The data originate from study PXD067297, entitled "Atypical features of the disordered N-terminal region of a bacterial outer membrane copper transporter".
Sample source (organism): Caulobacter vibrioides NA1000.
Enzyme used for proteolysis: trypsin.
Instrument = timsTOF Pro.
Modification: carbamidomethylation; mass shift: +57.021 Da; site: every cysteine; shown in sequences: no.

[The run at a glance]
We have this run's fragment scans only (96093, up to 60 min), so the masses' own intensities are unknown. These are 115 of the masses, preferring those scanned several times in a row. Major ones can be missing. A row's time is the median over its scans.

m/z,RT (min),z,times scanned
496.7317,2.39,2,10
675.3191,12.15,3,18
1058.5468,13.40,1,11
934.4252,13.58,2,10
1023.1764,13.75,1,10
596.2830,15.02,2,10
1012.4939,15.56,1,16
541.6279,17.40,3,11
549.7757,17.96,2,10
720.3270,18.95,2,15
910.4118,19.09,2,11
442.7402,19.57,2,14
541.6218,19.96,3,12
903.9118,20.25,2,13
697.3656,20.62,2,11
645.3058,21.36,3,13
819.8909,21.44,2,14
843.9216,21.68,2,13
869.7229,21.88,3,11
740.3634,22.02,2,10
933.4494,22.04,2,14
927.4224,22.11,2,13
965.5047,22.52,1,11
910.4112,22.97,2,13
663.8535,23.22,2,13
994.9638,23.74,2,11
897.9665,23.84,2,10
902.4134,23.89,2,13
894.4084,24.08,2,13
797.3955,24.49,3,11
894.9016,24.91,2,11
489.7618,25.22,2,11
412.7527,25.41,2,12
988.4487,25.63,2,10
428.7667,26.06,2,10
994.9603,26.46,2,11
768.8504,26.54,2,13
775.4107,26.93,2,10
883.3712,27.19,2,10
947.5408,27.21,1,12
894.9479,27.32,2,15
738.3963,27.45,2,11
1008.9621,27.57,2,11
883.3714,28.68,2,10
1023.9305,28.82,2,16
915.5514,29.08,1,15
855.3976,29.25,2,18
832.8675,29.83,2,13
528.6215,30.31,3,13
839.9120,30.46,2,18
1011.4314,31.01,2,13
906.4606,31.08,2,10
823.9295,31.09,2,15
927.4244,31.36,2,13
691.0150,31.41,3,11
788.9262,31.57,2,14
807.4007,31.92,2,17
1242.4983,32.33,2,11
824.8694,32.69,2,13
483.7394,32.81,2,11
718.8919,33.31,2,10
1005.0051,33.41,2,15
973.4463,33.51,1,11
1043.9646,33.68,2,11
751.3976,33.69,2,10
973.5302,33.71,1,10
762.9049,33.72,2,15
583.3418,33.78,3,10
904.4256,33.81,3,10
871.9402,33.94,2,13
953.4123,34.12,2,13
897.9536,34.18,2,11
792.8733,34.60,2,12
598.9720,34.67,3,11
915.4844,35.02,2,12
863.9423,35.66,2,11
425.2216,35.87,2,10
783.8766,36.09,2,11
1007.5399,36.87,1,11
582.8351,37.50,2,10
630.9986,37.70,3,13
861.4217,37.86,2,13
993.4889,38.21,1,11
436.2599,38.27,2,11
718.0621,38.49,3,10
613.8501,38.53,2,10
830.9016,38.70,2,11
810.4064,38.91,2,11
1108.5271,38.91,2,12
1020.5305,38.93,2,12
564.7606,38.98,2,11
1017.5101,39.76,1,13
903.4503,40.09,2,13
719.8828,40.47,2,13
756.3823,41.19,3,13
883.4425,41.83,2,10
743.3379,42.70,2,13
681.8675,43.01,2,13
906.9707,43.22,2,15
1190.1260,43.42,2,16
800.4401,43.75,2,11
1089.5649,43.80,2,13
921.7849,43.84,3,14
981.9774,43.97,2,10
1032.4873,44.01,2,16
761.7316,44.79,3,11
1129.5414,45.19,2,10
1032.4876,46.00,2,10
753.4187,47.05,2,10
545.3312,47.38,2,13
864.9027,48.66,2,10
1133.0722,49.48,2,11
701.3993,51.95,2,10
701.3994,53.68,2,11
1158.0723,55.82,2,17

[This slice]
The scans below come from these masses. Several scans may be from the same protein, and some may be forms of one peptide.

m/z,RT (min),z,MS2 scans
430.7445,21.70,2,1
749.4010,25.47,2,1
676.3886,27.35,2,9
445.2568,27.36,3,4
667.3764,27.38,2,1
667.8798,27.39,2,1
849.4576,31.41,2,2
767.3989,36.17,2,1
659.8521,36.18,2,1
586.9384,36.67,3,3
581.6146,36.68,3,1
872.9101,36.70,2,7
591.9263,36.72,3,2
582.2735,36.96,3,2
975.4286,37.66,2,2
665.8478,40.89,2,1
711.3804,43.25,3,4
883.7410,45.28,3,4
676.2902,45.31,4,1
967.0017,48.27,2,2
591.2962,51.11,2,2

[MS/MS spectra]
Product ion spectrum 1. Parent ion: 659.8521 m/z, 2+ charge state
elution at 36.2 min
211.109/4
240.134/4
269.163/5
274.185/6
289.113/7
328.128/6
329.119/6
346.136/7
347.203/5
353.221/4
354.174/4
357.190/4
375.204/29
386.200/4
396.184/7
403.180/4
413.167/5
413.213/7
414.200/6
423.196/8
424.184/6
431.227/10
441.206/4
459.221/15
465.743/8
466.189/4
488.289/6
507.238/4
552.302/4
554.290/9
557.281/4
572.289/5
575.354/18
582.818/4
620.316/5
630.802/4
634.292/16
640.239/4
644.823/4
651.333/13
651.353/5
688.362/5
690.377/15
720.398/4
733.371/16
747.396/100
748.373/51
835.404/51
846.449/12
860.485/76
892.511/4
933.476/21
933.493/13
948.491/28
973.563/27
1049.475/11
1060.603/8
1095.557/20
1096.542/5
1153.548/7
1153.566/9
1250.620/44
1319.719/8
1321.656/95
Proposed peptides:
1. GSNSLLGDTSLVR (almost certain)
Fragment matches: 274.19 -> y2, 575.35 -> y5, 690.38 -> y6, 747.40 -> y7, 860.49 -> y8, 973.56 -> y9, 1060.60 -> y10, 346.14 -> b4, 459.22 -> b5, 328.13 -> b4-H2O, 441.21 -> b5-H2O, 554.29 -> b6-H2O, 431.23 -> a5, 651.33 -> precursor-NH3^2+, 289.11 -> internal SNS

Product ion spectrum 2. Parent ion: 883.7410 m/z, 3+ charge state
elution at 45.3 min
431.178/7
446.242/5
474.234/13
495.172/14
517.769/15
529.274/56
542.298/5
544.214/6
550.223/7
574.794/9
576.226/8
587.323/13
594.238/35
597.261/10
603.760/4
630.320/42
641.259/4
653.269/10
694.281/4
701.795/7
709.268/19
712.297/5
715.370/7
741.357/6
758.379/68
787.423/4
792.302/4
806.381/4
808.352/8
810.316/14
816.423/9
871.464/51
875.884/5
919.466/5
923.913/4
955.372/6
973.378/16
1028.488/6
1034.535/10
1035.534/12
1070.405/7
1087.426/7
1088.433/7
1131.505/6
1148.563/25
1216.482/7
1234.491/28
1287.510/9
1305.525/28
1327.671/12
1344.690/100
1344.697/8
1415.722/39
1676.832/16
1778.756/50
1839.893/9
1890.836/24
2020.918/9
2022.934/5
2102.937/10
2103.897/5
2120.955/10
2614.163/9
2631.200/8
Proposed peptides:
1. YDDTVDTYNFAPVNYIQTPQER (almost certain)
Fragment matches: 529.27 -> y4, 630.32 -> y5, 758.38 -> y6, 871.46 -> y7, 1034.54 -> y8, 517.77 -> y8^2+, 1148.56 -> y9, 574.79 -> y9^2+, 1344.69 -> y11, 1415.72 -> y12, 1676.83 -> y14, 1839.89 -> y15, 1028.49 -> y17^2+, 495.17 -> b4, 594.24 -> b5, 709.27 -> b6, 810.32 -> b7, 973.38 -> b8, 1087.43 -> b9, 1234.49 -> b10, 1305.53 -> b11, 1778.76 -> b15, 2120.96 -> b18, 741.36 -> y6-NH3, 1327.67 -> y11-NH3, 576.23 -> b5-H2O, 792.30 -> b7-H2O, 955.37 -> b8-H2O, 1070.41 -> b9-NH3, 1216.48 -> b10-H2O, 1287.51 -> b11-H2O, 2102.94 -> b18-H2O, 2103.90 -> b18-NH3, 431.18 -> internal DDTV, 474.23 -> internal PVNY, 587.32 -> internal PVNYI, 1035.53 -> y8 M+1, 1088.43 -> b9 M+1

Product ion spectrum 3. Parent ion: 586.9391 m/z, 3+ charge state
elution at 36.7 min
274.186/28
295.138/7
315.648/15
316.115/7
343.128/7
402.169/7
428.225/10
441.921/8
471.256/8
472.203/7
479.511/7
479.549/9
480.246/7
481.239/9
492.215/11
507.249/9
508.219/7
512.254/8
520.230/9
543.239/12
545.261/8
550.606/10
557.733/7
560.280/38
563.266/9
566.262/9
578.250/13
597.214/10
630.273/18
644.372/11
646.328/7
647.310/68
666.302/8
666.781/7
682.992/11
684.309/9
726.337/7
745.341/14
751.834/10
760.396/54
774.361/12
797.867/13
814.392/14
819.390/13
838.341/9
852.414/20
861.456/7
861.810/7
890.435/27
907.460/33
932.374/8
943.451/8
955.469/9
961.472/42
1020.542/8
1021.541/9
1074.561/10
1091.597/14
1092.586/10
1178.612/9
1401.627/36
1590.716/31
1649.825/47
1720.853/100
Proposed peptides:
1. APTSADSALFLSNGDVR + a potassium ion in place of a proton (+37.956 Da) (site open) (highly likely)
Fragment matches: 274.19 -> y2, 560.28 -> y5, 647.31 -> y6, 760.40 -> y7, 907.46 -> y8, 1020.54 -> y9, 1091.60 -> y10, 1178.61 -> y11, 666.30 -> y12^2+, 745.34 -> y14^2+, 1590.72 -> y15, 428.23 -> y4-H2O, 630.27 -> y6-NH3, 315.65 -> y6-NH3^2+, 890.44 -> y8-NH3, 1074.56 -> y10-NH3, 1021.54 -> y9 M+1

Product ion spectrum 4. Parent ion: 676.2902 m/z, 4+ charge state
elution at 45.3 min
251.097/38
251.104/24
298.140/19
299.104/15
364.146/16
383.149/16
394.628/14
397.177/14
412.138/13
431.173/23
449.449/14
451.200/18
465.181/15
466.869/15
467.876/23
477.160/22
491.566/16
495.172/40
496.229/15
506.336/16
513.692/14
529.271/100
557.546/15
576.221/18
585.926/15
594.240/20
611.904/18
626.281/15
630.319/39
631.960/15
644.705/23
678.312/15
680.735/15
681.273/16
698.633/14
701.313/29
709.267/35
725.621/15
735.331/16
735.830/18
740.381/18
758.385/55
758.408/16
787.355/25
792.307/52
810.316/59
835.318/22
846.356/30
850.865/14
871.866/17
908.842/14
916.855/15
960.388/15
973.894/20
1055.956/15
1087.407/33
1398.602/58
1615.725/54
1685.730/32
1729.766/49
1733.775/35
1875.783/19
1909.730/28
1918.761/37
Proposed peptides: no reliable match

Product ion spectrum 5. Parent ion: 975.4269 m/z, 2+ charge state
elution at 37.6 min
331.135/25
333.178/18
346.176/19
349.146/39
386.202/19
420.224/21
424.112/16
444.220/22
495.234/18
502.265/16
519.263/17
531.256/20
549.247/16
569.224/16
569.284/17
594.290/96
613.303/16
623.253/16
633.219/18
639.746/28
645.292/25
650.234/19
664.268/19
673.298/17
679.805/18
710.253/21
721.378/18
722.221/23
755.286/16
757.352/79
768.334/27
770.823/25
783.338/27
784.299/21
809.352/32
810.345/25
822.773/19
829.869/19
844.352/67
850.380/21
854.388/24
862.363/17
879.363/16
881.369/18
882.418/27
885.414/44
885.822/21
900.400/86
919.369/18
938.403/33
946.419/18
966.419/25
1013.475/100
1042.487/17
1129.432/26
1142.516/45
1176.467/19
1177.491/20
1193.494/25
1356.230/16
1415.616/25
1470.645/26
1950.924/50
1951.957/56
Proposed peptides:
1. INSSQDYEQQYGGFSIN (highly likely)
Fragment matches: 333.18 -> y3, 594.29 -> y6, 757.35 -> y7, 885.41 -> y8, 1013.48 -> y9, 1142.52 -> y10, 645.29 -> b6, 519.26 -> y5-H2O, 966.42 -> precursor-H2O^2+

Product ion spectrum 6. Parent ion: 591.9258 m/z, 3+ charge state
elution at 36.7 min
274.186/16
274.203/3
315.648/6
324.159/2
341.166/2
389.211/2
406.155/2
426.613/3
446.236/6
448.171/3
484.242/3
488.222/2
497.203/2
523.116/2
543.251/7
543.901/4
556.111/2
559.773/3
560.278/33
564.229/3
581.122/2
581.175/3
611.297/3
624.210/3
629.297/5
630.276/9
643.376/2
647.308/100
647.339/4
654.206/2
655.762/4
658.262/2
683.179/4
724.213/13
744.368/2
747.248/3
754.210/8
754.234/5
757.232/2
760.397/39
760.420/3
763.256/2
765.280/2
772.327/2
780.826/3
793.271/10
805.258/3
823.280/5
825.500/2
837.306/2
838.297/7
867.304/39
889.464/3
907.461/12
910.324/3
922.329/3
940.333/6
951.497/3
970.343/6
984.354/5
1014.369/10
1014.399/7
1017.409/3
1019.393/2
Against scan 3, the neutral mass is about 14.96 Da heavier. Shared peaks include scan 3's y2, y5, y6, y7 and y8.
Proposed peptides:
1. APTSADSALFLSNGDVR, carrying an iron(III) ion in place of three protons (+52.911 Da) at an undetermined site (highly likely)
Fragment matches: 274.19 -> y2, 389.21 -> y3, 446.24 -> y4, 560.28 -> y5, 647.31 -> y6, 324.16 -> y6^2+, 760.40 -> y7, 907.46 -> y8, 683.18 -> b7, 754.21 -> b8, 867.30 -> b9, 1014.37 -> b10, 543.25 -> y5-NH3, 629.30 -> y6-H2O, 630.28 -> y6-NH3, 315.65 -> y6-NH3^2+, 889.46 -> y8-H2O

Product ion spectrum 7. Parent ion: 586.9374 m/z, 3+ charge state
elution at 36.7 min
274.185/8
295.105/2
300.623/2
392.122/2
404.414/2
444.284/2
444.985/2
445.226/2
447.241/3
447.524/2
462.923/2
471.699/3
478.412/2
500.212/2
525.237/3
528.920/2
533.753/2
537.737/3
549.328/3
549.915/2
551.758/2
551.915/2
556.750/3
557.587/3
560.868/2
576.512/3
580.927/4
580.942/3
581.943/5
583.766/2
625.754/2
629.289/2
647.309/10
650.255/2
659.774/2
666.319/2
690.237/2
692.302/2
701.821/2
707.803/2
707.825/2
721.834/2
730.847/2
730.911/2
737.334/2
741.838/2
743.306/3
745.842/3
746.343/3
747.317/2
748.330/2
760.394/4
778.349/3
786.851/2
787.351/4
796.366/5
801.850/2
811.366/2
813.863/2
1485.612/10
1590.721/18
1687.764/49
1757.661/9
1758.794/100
Proposed peptides: none found

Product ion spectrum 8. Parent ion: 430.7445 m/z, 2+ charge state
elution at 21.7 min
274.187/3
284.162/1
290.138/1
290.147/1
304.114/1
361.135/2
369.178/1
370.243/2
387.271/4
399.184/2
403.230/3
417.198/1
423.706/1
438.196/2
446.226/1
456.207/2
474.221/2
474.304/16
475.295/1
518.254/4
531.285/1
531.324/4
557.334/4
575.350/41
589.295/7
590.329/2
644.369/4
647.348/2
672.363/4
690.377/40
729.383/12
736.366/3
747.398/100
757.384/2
Compared with scan 1, the neutral mass is about 458.22 Da lighter. Recurring here: that scan's y2, y5, y6 and y7.
Proposed peptides:
1. LGDTSLVR (almost certain)
Fragment matches: 274.19 -> y2, 387.27 -> y3, 474.30 -> y4, 575.35 -> y5, 690.38 -> y6, 747.40 -> y7, 474.22 -> b5, 370.24 -> y3-NH3, 557.33 -> y5-H2O, 672.36 -> y6-H2O, 729.38 -> y7-H2O, 369.18 -> b4-H2O, 456.21 -> b5-H2O, 446.23 -> a5, 304.11 -> internal DTS, 361.14 -> internal GDTS, 417.20 -> internal DTSL

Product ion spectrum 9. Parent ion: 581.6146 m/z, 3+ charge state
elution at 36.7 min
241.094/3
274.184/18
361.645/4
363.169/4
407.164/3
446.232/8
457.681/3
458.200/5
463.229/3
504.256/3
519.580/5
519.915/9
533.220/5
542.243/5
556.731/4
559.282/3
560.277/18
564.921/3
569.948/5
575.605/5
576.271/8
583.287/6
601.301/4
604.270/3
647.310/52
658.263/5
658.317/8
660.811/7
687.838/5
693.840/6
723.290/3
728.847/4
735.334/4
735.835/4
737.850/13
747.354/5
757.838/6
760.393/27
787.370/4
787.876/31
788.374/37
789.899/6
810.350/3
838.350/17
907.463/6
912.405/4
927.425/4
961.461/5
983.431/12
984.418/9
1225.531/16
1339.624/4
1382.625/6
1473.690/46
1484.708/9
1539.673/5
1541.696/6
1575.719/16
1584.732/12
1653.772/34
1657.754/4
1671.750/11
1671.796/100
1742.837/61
Compared with scan 3, this peptide measures about 15.97 Da lighter. The peaks in common include scan 3's y2, y5, y6, y7 and y8. Moved by the same mass, divided by the ion's charge: scan 3's y12^2+ to 658.32.
Proposed peptides:
1. APTSADSALFLSNGDVR plus a sodium ion in place of a proton (+21.982 Da), site not determined (highly likely)
Fragment matches: 274.18 -> y2, 446.23 -> y4, 560.28 -> y5, 647.31 -> y6, 760.39 -> y7, 907.46 -> y8, 658.32 -> y12^2+, 693.84 -> y13^2+, 1473.69 -> y14, 787.88 -> y15^2+, 1671.80 -> y16, 723.29 -> b8, 983.43 -> b10, 728.85 -> y14-NH3^2+, 1653.77 -> y16-H2O, 575.61 -> precursor-H2O^3+, 1742.84 -> precursor, 788.37 -> y15^2+ M+1

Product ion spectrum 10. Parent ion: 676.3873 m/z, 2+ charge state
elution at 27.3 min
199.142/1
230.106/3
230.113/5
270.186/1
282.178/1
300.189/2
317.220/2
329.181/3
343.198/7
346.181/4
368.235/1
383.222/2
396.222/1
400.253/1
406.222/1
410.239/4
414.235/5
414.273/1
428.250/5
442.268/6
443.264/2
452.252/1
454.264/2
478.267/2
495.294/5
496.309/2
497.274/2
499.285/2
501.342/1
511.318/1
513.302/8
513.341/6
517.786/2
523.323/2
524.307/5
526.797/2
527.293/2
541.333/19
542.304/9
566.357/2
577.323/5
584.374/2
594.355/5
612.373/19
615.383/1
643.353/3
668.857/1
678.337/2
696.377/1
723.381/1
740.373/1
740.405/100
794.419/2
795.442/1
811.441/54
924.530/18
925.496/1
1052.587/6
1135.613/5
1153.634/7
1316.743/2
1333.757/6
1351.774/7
Proposed peptides:
1. VVTQLAPTPVGNR (almost certain)
Fragment matches: 346.18 -> y3, 542.30 -> y5, 643.35 -> y6, 740.41 -> y7, 811.44 -> y8, 406.22 -> y8^2+, 924.53 -> y9, 1052.59 -> y10, 526.80 -> y10^2+, 1153.63 -> y11, 577.32 -> y11^2+, 199.14 -> b2, 300.19 -> b3, 428.25 -> b4, 541.33 -> b5, 612.37 -> b6, 723.38 -> y7-NH3, 794.42 -> y8-NH3, 517.79 -> y10-H2O^2+, 1135.61 -> y11-H2O, 282.18 -> b3-H2O, 410.24 -> b4-H2O, 523.32 -> b5-H2O, 524.31 -> b5-NH3, 594.36 -> b6-H2O, 400.25 -> a4, 513.34 -> a5, 584.37 -> a6, 1351.77 -> precursor, 230.11 -> internal TQ, 329.18 -> internal VTQ, 343.20 -> internal TQL, 414.24 -> internal TQLA, 442.27 -> internal VTQL, 452.25 -> internal PTPVG

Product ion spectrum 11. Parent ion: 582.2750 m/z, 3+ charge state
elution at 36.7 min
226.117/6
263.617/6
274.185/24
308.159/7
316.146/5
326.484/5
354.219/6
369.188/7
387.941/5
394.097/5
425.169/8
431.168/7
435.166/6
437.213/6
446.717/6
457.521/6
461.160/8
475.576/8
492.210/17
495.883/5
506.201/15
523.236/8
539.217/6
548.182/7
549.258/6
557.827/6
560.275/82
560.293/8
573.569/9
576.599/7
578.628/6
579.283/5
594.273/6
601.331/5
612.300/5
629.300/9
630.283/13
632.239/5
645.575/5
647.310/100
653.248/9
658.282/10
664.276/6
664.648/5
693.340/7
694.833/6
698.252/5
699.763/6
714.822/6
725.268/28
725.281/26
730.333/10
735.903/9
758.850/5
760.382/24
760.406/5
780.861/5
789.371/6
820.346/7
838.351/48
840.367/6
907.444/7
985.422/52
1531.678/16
Proposed peptides:
1. APTSADSALFLSNGDVR with an aluminium ion in place of three protons (+23.958 Da) (unlocalised) (about even)
Fragment matches: 274.19 -> y2, 560.28 -> y5, 647.31 -> y6, 760.41 -> y7, 694.83 -> y13^2+, 725.27 -> b8, 838.35 -> b9, 985.42 -> b10, 629.30 -> y6-H2O, 630.28 -> y6-NH3, 820.35 -> b9-H2O, 576.60 -> precursor-NH3^3+

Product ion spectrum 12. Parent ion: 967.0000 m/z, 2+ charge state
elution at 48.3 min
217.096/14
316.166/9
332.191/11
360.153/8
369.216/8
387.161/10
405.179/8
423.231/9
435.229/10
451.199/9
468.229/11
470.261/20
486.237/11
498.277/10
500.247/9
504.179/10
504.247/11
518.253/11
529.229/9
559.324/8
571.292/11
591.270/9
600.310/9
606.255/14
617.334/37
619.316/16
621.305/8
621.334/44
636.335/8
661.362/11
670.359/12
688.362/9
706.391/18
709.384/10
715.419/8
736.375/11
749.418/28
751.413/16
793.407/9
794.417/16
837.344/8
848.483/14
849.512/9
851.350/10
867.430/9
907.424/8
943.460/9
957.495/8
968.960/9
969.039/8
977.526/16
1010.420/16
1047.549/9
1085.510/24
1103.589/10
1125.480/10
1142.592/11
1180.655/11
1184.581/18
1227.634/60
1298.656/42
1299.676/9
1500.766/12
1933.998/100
Proposed peptides:
1. FSVTSLASYEVKPGLTAY (highly likely)
Fragment matches: 621.33 -> y6, 749.42 -> y7, 848.48 -> y8, 977.53 -> y9, 1227.63 -> y11, 1298.66 -> y12, 435.23 -> b4, 793.41 -> b8, 1085.51 -> b10, 1184.58 -> b11, 217.10 -> b2-H2O, 316.17 -> b3-H2O, 504.25 -> b5-H2O, 617.33 -> b6-H2O, 688.36 -> b7-H2O

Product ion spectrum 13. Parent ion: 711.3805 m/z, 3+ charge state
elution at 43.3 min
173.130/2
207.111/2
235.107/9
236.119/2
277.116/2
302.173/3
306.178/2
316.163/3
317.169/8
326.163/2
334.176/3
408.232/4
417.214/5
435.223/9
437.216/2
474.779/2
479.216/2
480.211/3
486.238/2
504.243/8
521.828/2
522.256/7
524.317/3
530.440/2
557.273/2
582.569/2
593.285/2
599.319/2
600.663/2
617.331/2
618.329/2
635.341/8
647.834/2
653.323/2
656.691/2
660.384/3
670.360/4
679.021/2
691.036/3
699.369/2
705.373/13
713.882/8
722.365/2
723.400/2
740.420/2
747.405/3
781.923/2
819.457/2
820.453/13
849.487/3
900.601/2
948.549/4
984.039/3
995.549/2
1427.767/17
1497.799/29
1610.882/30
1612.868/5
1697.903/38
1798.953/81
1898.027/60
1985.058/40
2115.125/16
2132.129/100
Against scan 12, this peptide measures about 199.13 Da heavier. The peaks in common include that scan's b4. Shifted by that mass: that scan's y6 to 820.45 (y8 here), y7 to 948.55 (y9 here), y12 to 1497.80 (y14 here).
Proposed peptides:
1. FSVTSLASYEVKPGLTAYAK (almost certain)
Fragment matches: 723.40 -> y7, 820.45 -> y8, 948.55 -> y9, 474.78 -> y9^2+, 524.32 -> y10^2+, 670.36 -> y12^2+, 713.88 -> y13^2+, 1497.80 -> y14, 1610.88 -> y15, 1697.90 -> y16, 1798.95 -> y17, 1898.03 -> y18, 1985.06 -> y19, 235.11 -> b2, 334.18 -> b3, 435.22 -> b4, 522.26 -> b5, 635.34 -> b6, 705.37 -> b13^2+, 984.04 -> y19-H2O^2+, 316.16 -> b3-H2O, 417.21 -> b4-H2O, 504.24 -> b5-H2O, 617.33 -> b6-H2O, 647.83 -> b12-H2O^2+, 207.11 -> a2, 306.18 -> a3, 2132.13 -> precursor, 302.17 -> internal TSL, 479.22 -> internal SYEV

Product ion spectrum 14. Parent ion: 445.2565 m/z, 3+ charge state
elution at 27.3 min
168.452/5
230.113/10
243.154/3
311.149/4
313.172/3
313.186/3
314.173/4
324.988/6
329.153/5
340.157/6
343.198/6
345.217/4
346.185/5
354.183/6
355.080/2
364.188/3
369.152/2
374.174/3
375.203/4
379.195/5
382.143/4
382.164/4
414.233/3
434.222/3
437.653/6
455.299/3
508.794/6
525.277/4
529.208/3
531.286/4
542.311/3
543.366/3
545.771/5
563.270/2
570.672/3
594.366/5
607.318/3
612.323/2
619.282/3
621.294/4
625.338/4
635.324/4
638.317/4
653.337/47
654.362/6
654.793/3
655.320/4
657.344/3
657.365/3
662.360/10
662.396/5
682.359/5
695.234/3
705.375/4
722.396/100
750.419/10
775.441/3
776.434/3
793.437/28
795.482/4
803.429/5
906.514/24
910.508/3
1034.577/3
Against scan 10, the neutral mass is about 18.01 Da lighter. Shared peaks include scan 10's y3 and y5. Moved by the same mass: that scan's y6 to 625.34, y7 to 722.40, y8 to 793.44, y9 to 906.51, y10 to 1034.58.
Proposed peptides:
1. VVTQLAPT[-18.0106]PVGNR (highly likely)
Fragment matches: 346.19 -> y3, 542.31 -> y5, 625.34 -> y6, 313.17 -> y6^2+, 722.40 -> y7, 793.44 -> y8, 906.51 -> y9, 1034.58 -> y10, 329.15 -> y3-NH3, 525.28 -> y5-NH3, 705.38 -> y7-NH3, 508.79 -> y10-H2O^2+, 594.37 -> b6-H2O, 775.44 -> b8-NH3, 230.11 -> internal TQ, 313.19 -> internal QLA, 343.20 -> internal TQL, 414.23 -> internal TQLA

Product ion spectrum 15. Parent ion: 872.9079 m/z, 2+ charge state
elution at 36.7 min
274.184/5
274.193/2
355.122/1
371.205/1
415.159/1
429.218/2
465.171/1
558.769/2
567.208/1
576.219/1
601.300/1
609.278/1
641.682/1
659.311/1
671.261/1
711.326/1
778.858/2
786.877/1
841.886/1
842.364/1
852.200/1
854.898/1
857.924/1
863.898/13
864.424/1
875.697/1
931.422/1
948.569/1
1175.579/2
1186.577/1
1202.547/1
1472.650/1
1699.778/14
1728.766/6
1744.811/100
Proposed peptides: unassigned

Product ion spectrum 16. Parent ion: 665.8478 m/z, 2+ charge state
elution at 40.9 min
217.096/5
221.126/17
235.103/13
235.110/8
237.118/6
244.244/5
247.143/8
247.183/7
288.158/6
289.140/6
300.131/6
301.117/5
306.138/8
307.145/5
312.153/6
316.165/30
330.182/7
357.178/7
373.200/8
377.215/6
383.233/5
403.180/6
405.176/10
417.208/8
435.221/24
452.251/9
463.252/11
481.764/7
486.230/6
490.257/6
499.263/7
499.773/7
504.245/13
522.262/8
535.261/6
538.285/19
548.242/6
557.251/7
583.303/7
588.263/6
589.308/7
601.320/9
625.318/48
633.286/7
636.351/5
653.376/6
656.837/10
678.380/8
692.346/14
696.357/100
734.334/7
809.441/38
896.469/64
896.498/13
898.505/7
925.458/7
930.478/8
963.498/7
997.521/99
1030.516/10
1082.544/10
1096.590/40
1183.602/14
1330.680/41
Compared with scan 12, this peptide measures about 602.30 Da lighter. Shared peaks include that scan's b4. Shifted by that mass: scan 12's y11 to 625.32 (y5 here), y12 to 696.36 (y6 here).
Proposed peptides:
1. FSVTSLASYEVK (almost certain)
Fragment matches: 538.29 -> y4, 625.32 -> y5, 696.36 -> y6, 809.44 -> y7, 896.47 -> y8, 997.52 -> y9, 499.26 -> y9^2+, 1096.59 -> y10, 1183.60 -> y11, 235.11 -> b2, 435.22 -> b4, 522.26 -> b5, 490.26 -> y9-H2O^2+, 583.30 -> y11-H2O^2+, 217.10 -> b2-H2O, 316.17 -> b3-H2O, 417.21 -> b4-H2O, 504.25 -> b5-H2O, 656.84 -> precursor-H2O^2+, 1330.68 -> precursor

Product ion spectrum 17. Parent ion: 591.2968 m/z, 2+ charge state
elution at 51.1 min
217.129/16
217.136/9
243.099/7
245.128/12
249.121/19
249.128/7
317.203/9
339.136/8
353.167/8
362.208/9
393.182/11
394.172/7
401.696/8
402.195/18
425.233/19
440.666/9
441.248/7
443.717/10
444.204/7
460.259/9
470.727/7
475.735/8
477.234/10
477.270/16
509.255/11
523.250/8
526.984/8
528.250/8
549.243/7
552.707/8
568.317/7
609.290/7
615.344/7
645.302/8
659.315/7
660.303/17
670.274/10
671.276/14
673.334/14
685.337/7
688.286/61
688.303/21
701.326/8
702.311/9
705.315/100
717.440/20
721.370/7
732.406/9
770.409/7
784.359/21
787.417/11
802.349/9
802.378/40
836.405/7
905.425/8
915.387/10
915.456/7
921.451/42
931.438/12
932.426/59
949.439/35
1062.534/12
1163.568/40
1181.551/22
Proposed peptides:
1. FTLDNNPFLT (almost certain)
Fragment matches: 477.27 -> y4, 249.12 -> b2, 362.21 -> b3, 477.23 -> b4, 705.32 -> b6, 802.38 -> b7, 949.44 -> b8, 1062.53 -> b9, 915.46 -> y8-H2O, 688.29 -> b6-NH3, 784.36 -> b7-H2O, 931.44 -> b8-H2O, 932.43 -> b8-NH3, 921.45 -> a8, 245.13 -> internal PF

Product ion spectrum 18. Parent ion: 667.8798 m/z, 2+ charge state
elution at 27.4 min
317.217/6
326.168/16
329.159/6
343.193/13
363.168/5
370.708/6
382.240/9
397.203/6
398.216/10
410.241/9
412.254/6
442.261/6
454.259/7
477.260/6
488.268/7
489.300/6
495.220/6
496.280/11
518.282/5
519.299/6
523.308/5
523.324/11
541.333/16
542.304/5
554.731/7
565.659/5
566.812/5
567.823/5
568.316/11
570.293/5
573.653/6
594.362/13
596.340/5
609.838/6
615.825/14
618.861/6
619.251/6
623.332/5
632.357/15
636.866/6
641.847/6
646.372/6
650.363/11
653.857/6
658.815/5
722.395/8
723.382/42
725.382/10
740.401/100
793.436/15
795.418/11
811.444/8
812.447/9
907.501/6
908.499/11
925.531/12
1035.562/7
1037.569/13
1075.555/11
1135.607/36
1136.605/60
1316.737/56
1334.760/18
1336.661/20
Proposed peptides: no reliable match

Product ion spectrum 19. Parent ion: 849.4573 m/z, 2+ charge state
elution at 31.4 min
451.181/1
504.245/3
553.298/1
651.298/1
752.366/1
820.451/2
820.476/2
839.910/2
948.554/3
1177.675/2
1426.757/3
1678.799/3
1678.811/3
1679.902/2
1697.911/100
Proposed peptides:
1. SLASYEVKPGLTAYAK (highly likely)
Fragment matches: 553.30 -> y5, 820.45 -> y8, 948.55 -> y9, 1426.76 -> y13, 651.30 -> b6, 504.25 -> b5-H2O, 1697.91 -> precursor

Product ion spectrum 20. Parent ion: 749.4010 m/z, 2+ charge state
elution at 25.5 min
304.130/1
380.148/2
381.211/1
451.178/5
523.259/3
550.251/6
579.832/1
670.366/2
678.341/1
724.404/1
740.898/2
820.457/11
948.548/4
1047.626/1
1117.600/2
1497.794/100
Compared with scan 19, this peptide measures about 200.11 Da lighter. The peaks in common include that scan's y8 and y9. Shifted by that mass: scan 19's b6 to 451.18 (b4 here).
Proposed peptides:
1. ASYEVKPGLTAYAK (highly likely)
Fragment matches: 381.21 -> y3, 820.46 -> y8, 948.55 -> y9, 1047.63 -> y10, 670.37 -> y12^2+, 451.18 -> b4, 550.25 -> b5, 678.34 -> b6, 1117.60 -> b11, 579.83 -> y11-H2O^2+, 304.13 -> b3-H2O, 740.90 -> precursor-NH3^2+, 1497.79 -> precursor, 380.15 -> internal SYE

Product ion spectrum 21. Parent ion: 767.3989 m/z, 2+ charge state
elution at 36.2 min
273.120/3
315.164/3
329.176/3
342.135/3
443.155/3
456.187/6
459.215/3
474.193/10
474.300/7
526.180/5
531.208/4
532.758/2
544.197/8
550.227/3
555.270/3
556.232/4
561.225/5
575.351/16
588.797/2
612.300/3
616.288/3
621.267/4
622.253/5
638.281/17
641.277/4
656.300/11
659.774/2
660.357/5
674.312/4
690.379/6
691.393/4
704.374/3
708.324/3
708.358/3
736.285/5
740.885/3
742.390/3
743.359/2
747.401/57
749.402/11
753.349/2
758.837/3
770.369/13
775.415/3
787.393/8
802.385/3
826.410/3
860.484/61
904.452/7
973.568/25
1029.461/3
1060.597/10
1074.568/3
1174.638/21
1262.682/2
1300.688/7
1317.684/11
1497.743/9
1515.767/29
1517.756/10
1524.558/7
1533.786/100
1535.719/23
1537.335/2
Compared with scan 1, this peptide measures about 215.09 Da heavier. Recurring here: that scan's y5, y6, y7, y8, y9 and y10. Moved by the same mass: that scan's b4 to 561.23 (b6 here), b5 to 674.31 (b7 here).
Proposed peptides:
1. TNGSNSLLGDTSLVR (almost certain)
Fragment matches: 474.30 -> y4, 575.35 -> y5, 690.38 -> y6, 747.40 -> y7, 860.48 -> y8, 973.57 -> y9, 1060.60 -> y10, 1174.64 -> y11, 273.12 -> b3, 474.19 -> b5, 561.23 -> b6, 674.31 -> b7, 787.39 -> b8, 1300.69 -> y13-H2O, 708.36 -> y14-NH3^2+, 456.19 -> b5-H2O, 544.20 -> b6-NH3, 656.30 -> b7-H2O, 770.37 -> b8-NH3, 826.41 -> b9-H2O, 1533.79 -> precursor, 315.16 -> internal NSL

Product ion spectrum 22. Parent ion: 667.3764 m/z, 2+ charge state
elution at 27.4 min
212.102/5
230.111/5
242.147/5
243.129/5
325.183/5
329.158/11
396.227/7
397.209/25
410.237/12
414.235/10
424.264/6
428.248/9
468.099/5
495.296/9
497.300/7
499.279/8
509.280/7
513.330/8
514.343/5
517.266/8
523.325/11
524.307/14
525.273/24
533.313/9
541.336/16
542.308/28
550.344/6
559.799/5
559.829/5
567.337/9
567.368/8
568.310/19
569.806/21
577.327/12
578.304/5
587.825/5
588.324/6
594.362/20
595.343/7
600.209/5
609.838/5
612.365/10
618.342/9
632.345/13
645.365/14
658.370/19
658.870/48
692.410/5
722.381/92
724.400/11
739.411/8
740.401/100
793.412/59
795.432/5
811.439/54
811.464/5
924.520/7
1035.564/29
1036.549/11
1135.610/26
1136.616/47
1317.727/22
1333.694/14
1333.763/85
Proposed peptides:
1. VVT[-18.0106]QLAPTPVGNR (about even)
Fragment matches: 542.31 -> y5, 740.40 -> y7, 811.44 -> y8, 924.52 -> y9, 1135.61 -> y11, 568.31 -> y11^2+, 410.24 -> b4, 523.33 -> b5, 594.36 -> b6, 329.16 -> y3-NH3, 525.27 -> y5-NH3, 722.38 -> y7-H2O, 1035.56 -> y10-NH3, 559.80 -> y11-NH3^2+, 577.33 -> b6-NH3, 658.37 -> precursor-H2O^2+, 658.87 -> precursor-NH3^2+, 212.10 -> internal T[-18.0106]Q, 242.15 -> internal QL, 325.18 -> internal T[-18.0106]QL

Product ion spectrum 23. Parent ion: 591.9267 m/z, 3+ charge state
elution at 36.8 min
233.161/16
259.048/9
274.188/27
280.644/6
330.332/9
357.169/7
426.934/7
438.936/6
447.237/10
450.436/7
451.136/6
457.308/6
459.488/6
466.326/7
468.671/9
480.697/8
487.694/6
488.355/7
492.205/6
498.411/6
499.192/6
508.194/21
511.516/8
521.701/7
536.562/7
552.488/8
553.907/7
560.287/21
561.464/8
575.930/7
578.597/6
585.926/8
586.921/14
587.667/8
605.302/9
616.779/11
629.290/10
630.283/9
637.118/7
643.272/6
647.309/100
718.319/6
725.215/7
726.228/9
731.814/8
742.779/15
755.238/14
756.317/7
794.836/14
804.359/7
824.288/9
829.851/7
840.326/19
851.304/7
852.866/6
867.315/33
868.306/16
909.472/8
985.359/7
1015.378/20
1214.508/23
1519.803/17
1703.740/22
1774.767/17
Proposed peptides:
1. APTSADSALFLSNGDVR with an iron(III) ion in place of three protons (+52.911 Da) (unlocalised) (about even)
Fragment matches: 274.19 -> y2, 560.29 -> y5, 280.64 -> y5^2+, 647.31 -> y6, 867.32 -> b9, 1214.51 -> b12, 629.29 -> y6-H2O, 630.28 -> y6-NH3, 794.84 -> y15-NH3^2+, 585.93 -> precursor-H2O^3+

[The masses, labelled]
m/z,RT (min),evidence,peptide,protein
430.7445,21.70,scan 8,LGDTSLVR,TonB-dependent receptor (A0A0H3CBS1)
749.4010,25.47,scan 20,ASYEVKPGLTAYAK,TonB-dependent receptor (A0A0H3CBS1)
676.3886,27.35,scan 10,VVTQLAPTPVGNR,TonB-dependent receptor (A0A0H3CBS1)
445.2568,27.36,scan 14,VVTQLAPT[-18.0106]PVGNR,TonB-dependent receptor (A0A0H3CBS1)
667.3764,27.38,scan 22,VVT[-18.0106]QLAPTPVGNR (only a guess),"TonB-dependent receptor (A0A0H3CBS1), if the peptide is right"
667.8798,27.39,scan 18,unlabelled,-
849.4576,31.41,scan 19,SLASYEVKPGLTAYAK,TonB-dependent receptor (A0A0H3CBS1)
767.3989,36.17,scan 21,TNGSNSLLGDTSLVR,TonB-dependent receptor (A0A0H3CBS1)
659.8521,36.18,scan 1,GSNSLLGDTSLVR,TonB-dependent receptor (A0A0H3CBS1)
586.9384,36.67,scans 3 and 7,APTSADSALFLSNGDVR + a potassium ion in place of a proton (+37.956 Da) (site open),TonB-dependent receptor (A0A0H3CBS1)
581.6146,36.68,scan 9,APTSADSALFLSNGDVR with a sodium ion in place of a proton (+21.982 Da) (unlocalised),TonB-dependent receptor (A0A0H3CBS1)
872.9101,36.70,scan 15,unlabelled,-
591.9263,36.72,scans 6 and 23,"APTSADSALFLSNGDVR, carrying an iron(III) ion in place of three protons (+52.911 Da) at an undetermined site",TonB-dependent receptor (A0A0H3CBS1)
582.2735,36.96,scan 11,"APTSADSALFLSNGDVR plus an aluminium ion in place of three protons (+23.958 Da), site not determined (only a guess)","TonB-dependent receptor (A0A0H3CBS1), if the peptide is right"
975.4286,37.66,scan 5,INSSQDYEQQYGGFSIN,TonB-dependent receptor (A0A0H3CBS1)
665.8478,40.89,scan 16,FSVTSLASYEVK,TonB-dependent receptor (A0A0H3CBS1)
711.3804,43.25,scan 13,FSVTSLASYEVKPGLTAYAK,TonB-dependent receptor (A0A0H3CBS1)
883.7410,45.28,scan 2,YDDTVDTYNFAPVNYIQTPQER,TonB-dependent receptor (A0A0H3CBS1)
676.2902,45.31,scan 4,unlabelled,-
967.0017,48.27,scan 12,FSVTSLASYEVKPGLTAY,TonB-dependent receptor (A0A0H3CBS1)
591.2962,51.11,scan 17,FTLDNNPFLT,TonB-dependent receptor (A0A0H3CBS1)

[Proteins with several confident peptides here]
- Scans 1, 2, 3, 5, 6, 8, 9, 10, 12, 13, 14, 16, 17, 19, 20 and 21: 13 peptides of TonB-dependent receptor (CCNA_02910, A0A0H3CBS1). These scans cover residues 273-289, 291-332, 340-352, 356-365, 457-471 and 515-531 of its 979 residues. Scans 11, 22 and 23 may belong here too.